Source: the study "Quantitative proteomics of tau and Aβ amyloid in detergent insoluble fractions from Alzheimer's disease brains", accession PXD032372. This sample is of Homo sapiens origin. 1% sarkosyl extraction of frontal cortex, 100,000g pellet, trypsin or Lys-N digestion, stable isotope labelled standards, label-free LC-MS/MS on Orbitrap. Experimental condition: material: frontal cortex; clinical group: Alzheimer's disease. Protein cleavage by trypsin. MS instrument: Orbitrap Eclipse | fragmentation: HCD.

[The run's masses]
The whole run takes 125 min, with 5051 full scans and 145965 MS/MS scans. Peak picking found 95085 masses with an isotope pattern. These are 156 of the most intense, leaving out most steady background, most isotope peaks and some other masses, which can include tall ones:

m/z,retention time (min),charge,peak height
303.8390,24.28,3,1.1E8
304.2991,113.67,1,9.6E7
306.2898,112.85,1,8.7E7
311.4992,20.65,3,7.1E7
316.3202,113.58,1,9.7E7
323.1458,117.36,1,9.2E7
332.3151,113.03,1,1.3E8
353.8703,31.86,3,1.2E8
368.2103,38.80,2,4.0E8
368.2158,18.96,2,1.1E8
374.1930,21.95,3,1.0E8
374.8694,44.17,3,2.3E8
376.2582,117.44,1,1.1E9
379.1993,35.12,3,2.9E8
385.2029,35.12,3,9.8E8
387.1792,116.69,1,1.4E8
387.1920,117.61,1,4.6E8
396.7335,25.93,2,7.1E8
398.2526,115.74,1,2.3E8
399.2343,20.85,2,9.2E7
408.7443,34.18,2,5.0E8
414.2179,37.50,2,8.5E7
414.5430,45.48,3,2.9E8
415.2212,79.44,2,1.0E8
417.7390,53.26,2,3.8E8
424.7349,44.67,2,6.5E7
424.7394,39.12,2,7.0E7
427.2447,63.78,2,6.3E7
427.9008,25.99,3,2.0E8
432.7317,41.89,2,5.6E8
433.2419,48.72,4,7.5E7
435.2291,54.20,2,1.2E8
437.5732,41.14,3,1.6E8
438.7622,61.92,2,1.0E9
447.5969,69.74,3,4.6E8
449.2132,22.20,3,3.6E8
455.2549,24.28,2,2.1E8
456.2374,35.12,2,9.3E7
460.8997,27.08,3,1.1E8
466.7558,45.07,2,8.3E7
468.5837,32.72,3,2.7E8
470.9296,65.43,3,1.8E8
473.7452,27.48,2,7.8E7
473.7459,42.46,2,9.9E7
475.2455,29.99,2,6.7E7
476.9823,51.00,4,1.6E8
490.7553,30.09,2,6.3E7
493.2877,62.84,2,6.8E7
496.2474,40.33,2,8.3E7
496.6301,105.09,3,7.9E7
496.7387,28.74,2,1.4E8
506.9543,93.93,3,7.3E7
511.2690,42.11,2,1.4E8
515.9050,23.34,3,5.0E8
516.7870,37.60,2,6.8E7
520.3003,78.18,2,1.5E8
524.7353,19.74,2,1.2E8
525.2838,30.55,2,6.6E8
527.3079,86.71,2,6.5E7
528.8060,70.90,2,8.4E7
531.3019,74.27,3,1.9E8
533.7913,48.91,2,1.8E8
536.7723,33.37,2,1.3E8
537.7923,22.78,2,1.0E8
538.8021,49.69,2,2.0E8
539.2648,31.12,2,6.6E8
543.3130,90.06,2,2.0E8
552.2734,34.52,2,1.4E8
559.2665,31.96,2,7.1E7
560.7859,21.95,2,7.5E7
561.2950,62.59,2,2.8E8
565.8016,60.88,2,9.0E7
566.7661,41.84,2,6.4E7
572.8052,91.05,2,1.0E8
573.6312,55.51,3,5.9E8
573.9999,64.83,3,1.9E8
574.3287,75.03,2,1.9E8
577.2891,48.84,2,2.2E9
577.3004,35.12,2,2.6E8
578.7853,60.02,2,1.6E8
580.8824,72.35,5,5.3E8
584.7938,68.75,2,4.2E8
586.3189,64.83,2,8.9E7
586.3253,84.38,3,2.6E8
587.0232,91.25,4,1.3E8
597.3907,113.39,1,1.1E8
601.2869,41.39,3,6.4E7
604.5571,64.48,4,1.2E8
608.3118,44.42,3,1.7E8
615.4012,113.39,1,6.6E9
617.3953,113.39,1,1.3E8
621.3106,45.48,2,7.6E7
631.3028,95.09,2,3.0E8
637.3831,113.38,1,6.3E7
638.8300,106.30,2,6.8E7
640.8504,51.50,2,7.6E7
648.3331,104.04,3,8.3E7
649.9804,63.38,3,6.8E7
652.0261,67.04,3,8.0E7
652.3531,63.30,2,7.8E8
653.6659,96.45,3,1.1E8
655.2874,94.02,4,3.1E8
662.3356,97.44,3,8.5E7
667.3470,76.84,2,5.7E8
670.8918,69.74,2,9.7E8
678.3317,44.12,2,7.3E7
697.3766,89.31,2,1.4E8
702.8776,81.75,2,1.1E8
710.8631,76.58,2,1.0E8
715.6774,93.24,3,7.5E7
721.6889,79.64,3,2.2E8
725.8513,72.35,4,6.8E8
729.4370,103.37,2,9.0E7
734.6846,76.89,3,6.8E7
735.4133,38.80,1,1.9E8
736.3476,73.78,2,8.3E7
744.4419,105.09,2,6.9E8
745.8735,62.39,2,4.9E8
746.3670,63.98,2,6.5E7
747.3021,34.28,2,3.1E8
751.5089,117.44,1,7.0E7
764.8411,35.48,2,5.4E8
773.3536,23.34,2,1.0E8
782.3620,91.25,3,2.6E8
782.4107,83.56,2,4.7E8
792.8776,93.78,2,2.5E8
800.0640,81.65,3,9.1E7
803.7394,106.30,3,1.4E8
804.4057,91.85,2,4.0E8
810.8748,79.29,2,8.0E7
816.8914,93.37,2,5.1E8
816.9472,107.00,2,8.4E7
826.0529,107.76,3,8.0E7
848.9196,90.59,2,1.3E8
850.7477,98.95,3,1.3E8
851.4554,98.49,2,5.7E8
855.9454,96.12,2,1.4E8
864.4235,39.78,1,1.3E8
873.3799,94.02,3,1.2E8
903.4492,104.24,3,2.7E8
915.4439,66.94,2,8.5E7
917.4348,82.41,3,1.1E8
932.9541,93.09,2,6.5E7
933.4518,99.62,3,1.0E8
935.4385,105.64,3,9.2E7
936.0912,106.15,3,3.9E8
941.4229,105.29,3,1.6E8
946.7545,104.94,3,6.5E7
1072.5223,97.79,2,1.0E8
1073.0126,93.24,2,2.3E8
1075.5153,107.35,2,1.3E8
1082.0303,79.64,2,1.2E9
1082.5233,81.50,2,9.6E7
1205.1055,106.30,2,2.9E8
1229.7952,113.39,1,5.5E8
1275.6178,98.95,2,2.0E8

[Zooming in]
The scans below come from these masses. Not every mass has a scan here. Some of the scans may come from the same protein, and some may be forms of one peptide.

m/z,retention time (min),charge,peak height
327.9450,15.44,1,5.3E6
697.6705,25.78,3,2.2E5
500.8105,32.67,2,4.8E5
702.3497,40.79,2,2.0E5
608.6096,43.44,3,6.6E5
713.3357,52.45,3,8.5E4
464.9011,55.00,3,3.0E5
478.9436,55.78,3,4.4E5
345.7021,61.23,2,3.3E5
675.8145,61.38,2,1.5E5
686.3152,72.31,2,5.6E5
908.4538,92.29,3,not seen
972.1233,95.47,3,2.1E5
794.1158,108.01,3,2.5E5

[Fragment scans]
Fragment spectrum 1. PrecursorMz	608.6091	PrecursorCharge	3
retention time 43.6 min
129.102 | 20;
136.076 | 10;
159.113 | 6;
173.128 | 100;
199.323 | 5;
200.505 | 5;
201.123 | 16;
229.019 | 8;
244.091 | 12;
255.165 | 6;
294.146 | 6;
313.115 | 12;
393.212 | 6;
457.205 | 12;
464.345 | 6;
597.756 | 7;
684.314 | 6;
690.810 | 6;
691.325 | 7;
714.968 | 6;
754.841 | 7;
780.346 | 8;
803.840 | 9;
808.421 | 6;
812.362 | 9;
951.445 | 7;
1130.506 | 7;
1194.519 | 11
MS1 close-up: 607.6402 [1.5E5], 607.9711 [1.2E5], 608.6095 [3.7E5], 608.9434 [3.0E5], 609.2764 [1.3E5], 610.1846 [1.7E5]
Peak identities:
294.146,y2
457.205,y3
1194.519,y9
597.756,y9(2+)
690.810,y11(2+)
754.841,y13(2+)
812.362,y14(2+)
201.123,b2
684.314,b13(2+)
129.102,y1-H2O
393.212,y3-CH4SO
803.840,y14-NH3(2+)
173.128,a2
244.091,internal EN
136.076,Y immonium
Possible peptides:
1. SLDGASVN[+0.9840]ENHEIYM[+15.9949]K	45%
2. SLDGASVNEN[+0.9840]HEIYM[+15.9949]K	35%
The peaks do not settle the modification site.
From: Isoform 4 of Band 4.1-like protein 3 (EPB41L3, Q9Y2J2-4) (or a close relative), if the peptide is right

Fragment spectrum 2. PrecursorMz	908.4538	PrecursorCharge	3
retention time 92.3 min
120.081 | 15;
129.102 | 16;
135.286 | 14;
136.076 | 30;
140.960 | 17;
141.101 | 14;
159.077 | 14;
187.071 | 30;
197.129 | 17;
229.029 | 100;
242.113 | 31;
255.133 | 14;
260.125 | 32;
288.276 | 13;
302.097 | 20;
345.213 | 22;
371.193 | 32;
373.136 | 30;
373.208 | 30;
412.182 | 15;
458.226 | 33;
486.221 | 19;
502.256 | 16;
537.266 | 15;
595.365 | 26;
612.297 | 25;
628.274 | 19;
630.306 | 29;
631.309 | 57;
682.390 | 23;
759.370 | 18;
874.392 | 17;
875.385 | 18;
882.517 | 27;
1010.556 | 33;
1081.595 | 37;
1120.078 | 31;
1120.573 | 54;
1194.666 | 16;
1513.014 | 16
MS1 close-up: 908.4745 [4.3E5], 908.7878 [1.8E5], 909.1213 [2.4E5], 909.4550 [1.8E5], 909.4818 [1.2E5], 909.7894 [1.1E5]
Peak identities:
595.365,y5
682.390,y6
882.517,y8
1010.556,y10
1081.595,y11
1194.666,y12
187.071,b2
373.136,b4
486.221,b5
129.102,y1-H2O
159.077,a2
458.226,a5
302.097,internal DEG
412.182,internal PANE
120.081,F immonium
Possible peptides:
1. ADEGLPANESFLNGNLAGASLSPLHTK	90%
From: Cyclin-dependent kinase-like 5 (CDKL5, O76039)

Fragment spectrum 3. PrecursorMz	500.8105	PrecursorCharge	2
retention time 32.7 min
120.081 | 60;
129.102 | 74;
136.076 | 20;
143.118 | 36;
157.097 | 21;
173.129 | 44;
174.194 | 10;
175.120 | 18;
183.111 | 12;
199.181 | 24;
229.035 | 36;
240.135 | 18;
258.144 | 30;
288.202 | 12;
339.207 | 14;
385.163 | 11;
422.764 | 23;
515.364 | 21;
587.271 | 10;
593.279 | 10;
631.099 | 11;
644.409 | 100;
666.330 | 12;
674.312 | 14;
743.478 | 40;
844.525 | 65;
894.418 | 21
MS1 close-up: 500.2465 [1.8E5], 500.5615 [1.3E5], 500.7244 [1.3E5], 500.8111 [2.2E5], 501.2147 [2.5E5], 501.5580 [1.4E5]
Peak identities:
515.364,y4
644.409,y5
743.478,y6
844.525,y7
422.764,y7(2+)
157.097,b2
258.144,b3
240.135,b3-H2O
129.102,a2
Possible peptides:
1. GVTVEVIRK	99%
From: SH3 and PX domain-containing protein 2A (SH3PXD2A, Q5TCZ1)

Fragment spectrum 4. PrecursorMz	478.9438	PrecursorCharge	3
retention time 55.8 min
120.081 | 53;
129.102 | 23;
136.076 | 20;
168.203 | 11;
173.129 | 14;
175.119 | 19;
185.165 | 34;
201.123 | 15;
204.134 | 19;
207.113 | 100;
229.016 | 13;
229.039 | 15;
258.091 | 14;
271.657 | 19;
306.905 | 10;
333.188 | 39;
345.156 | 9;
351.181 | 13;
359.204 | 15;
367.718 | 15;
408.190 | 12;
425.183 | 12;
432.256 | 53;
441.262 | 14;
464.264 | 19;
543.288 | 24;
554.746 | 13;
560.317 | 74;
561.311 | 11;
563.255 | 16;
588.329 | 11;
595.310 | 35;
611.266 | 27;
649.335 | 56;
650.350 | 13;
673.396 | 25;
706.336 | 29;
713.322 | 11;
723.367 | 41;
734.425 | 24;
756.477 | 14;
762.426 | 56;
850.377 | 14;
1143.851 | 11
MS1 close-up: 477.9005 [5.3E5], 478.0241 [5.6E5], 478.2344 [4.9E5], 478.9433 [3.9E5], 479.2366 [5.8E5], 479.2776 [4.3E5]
Peak identities:
175.119,y1
333.188,y3
432.256,y4
560.317,y5
673.396,y6
351.181,b4
464.264,b5
649.335,b7
762.426,b8
543.288,y5-NH3
271.657,y5-H2O(2+)
Possible peptides:
1. AAAHLQGLIQVASR	99%
From: Acyl-CoA-binding domain-containing protein 6 (ACBD6, Q9BR61)

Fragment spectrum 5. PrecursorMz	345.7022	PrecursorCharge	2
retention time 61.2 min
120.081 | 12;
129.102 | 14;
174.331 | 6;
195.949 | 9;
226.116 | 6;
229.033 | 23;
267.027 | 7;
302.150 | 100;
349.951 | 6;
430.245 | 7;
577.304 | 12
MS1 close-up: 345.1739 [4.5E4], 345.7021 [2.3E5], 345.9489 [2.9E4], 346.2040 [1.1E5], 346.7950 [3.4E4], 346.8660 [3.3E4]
Peak identities:
302.150,b3
430.245,b4
129.102,y1-H2O
Possible peptides:
1. MLGKGGK	30%
From: SERTA domain-containing protein 2 (SERTAD2, Q14140), if the peptide is right

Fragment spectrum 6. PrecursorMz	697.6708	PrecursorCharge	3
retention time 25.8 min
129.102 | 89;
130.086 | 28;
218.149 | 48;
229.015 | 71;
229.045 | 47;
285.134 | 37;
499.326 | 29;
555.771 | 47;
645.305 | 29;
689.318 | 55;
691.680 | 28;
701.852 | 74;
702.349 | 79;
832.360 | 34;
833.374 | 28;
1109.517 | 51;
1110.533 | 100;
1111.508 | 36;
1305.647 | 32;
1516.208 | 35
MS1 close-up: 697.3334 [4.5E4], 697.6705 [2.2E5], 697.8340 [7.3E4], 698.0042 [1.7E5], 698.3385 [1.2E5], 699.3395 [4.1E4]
Peak identities:
218.149,y2
499.326,y5
1305.647,y13
701.852,y14(2+)
689.318,b7
832.360,b17(2+)
129.102,y1-H2O
130.086,y1-NH3
691.680,prec-H2O(3+)
702.349,y14(2+) M+1
Possible peptides:
1. ASGDKETPPAEGEGHEAPIAK	90%
From: SH3 and PX domain-containing protein 2A (SH3PXD2A, Q5TCZ1)

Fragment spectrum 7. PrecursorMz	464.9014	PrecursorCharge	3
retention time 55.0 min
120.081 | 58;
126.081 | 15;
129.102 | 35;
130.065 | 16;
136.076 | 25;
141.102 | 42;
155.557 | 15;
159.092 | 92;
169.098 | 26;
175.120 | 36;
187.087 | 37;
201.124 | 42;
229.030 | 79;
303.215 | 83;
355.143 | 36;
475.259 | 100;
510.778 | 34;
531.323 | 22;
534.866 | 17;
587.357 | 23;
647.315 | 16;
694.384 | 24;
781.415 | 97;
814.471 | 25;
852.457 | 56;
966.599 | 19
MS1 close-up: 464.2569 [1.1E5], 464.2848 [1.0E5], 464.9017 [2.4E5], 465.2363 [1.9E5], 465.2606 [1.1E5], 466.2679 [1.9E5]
Peak identities:
175.120,y1
303.215,y2
531.323,y4
694.384,y5
781.415,y6
852.457,y7
475.259,y8(2+)
510.778,y9(2+)
355.143,b3-H2O
141.102,internal AP-CO
169.098,internal AP
136.076,Y immonium
159.092,W immonium
Possible peptides:
1. EGWAPASYIDKR	99%
From: SH3 and PX domain-containing protein 2A (SH3PXD2A, Q5TCZ1)

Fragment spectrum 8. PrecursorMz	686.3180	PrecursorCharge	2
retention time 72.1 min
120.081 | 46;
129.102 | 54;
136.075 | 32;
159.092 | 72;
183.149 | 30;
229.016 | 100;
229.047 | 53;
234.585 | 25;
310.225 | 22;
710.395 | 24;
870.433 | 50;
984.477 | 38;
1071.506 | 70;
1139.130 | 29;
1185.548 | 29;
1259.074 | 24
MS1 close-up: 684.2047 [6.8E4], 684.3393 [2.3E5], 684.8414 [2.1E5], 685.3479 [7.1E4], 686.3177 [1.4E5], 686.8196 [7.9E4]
Peak identities:
710.395,y5
870.433,y6
984.477,y7
1071.506,y8
1185.548,y9
120.081,F immonium
159.092,W immonium
Possible peptides:
1. WNSNC[+57.0215]QFFIR	99%
From: Intersectin-1 (ITSN1, Q15811)

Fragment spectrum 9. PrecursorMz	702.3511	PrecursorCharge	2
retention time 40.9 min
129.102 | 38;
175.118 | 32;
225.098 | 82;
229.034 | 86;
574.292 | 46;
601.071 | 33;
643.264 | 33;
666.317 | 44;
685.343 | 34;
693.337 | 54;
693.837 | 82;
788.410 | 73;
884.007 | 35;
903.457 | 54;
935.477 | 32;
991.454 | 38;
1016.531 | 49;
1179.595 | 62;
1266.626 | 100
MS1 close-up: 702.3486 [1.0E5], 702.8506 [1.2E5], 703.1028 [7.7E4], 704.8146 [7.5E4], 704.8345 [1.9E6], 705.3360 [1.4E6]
Peak identities:
175.118,y1
574.292,y5
903.457,y8
1016.531,y9
1179.595,y10
1266.626,y11
225.098,b2
693.337,prec-H2O(2+)
693.837,prec-NH3(2+)
Possible peptides:
1. HSYIDTIPQSSR	99%
From: Cyclin-dependent kinase-like 5 (CDKL5, O76039)

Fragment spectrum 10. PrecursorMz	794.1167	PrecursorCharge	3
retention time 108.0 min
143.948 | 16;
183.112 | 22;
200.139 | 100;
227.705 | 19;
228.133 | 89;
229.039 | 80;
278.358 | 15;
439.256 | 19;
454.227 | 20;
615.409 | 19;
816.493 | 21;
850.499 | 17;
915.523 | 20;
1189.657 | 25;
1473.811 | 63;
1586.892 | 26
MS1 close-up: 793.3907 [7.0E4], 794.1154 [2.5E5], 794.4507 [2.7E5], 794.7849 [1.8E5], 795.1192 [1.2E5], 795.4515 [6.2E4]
Peak identities:
615.409,y5
816.493,y7
1189.657,y10
1473.811,y13
1586.892,y14
850.499,y15(2+)
228.133,b2
200.139,a2
439.256,internal PVEI
Possible peptides:
1. NLAGPVEIIGNIMEISNLLNKK	90%
From: SH3 and PX domain-containing protein 2A (SH3PXD2A, Q5TCZ1)

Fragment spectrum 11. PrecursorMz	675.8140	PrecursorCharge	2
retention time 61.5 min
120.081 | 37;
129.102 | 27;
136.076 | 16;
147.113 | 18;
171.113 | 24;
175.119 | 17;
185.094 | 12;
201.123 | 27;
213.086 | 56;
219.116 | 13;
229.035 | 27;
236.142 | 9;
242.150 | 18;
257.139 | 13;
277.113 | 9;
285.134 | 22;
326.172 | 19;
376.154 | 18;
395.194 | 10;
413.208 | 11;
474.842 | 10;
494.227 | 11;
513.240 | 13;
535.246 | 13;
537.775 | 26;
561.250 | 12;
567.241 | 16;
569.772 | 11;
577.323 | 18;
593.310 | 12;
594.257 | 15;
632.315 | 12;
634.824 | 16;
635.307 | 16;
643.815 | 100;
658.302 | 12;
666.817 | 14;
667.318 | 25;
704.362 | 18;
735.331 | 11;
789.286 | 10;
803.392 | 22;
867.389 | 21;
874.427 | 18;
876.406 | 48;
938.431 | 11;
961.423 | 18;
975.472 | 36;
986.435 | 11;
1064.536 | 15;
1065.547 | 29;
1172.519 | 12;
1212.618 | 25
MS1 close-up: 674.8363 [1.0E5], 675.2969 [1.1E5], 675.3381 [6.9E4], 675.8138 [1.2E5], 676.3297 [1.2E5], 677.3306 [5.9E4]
Peak identities:
175.119,y1
704.362,y6
876.406,y8
975.472,y9
376.154,b3
201.123,a2
643.815,prec-CH4SO(2+)
Possible peptides:
1. DLM[+15.9949]VGDEASELR	70%
From: Actin-related protein 2 (ACTR2, P61160), if the peptide is right

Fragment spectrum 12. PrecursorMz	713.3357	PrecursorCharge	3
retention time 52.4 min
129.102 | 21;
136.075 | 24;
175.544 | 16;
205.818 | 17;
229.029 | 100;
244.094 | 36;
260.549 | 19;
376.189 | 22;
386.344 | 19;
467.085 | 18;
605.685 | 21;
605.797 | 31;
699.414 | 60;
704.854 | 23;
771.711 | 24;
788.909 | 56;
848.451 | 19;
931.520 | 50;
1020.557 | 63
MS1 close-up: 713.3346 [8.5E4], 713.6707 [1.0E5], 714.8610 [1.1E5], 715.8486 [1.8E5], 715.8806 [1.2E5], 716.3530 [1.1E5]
Peak identities:
376.189,y3
699.414,y6
1020.557,y9
704.854,y13(2+)
788.909,y15(2+)
244.094,b2
Possible peptides:
1. DQGTC[+57.0215]PASVSDPSHPLLSNR	90%
From: Protein spire homolog 2 (SPIRE2, Q8WWL2)

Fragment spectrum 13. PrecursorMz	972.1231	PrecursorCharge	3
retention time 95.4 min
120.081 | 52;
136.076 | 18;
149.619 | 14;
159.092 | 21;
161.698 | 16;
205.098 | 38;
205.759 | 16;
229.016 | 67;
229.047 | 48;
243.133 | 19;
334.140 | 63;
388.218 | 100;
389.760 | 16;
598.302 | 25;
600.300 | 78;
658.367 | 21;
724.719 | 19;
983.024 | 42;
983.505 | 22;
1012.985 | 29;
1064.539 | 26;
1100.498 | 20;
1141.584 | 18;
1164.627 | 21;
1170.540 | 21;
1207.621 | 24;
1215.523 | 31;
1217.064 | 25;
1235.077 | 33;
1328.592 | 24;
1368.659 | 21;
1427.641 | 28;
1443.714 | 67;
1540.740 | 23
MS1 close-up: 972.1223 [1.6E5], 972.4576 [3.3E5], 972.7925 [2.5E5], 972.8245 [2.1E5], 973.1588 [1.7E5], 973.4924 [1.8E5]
Peak identities:
388.218,y4
600.300,y6
1100.498,y10
1215.523,y11
1328.592,y12
1427.641,y13
1540.740,y14
1012.985,y18(2+)
205.098,b2
334.140,b3
243.133,internal EL
598.302,internal PSHYL
120.081,F immonium
136.076,Y immonium
159.092,W immonium
Possible peptides:
1. FGELEGWAPSHYLVLDENEQPDPSGK	90%
From: SH3 and PX domain-containing protein 2A (SH3PXD2A, Q5TCZ1)

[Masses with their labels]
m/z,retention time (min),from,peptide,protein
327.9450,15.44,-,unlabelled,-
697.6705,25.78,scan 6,ASGDKETPPAEGEGHEAPIAK,SH3PXD2A
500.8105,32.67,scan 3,GVTVEVIRK,SH3PXD2A
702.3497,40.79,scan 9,HSYIDTIPQSSR,CDKL5
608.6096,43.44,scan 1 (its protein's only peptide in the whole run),SLDGASVN[+0.9840]ENHEIYM[+15.9949]K (only a guess),"EPB41L3 (or a close relative), if the peptide is right (rests on one peptide)"
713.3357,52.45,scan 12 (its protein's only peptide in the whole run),DQGTC[+57.0215]PASVSDPSHPLLSNR,SPIRE2 (rests on one peptide)
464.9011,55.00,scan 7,EGWAPASYIDKR,SH3PXD2A
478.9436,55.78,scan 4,AAAHLQGLIQVASR,ACBD6
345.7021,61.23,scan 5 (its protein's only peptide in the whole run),MLGKGGK (only a guess),"SERTAD2, if the peptide is right (rests on one peptide)"
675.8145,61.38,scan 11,DLM[+15.9949]VGDEASELR (uncertain),"ACTR2, if the peptide is right"
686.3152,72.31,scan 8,WNSNC[+57.0215]QFFIR,ITSN1
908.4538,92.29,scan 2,ADEGLPANESFLNGNLAGASLSPLHTK,CDKL5
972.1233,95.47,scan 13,FGELEGWAPSHYLVLDENEQPDPSGK,SH3PXD2A
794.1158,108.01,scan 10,NLAGPVEIIGNIMEISNLLNKK,SH3PXD2A

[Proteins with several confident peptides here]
- Scans 2 and 9: 2 peptides of Cyclin-dependent kinase-like 5 (CDKL5, O76039). These scans cover residues 356-382 and 467-478 of its 960 residues.
- Scans 3, 6, 7, 10 and 13: 5 peptides of SH3 and PX domain-containing protein 2A (SH3PXD2A, Q5TCZ1). These scans cover residues 290-298, 333-375, 494-505 and 882-907 of its 1133 residues.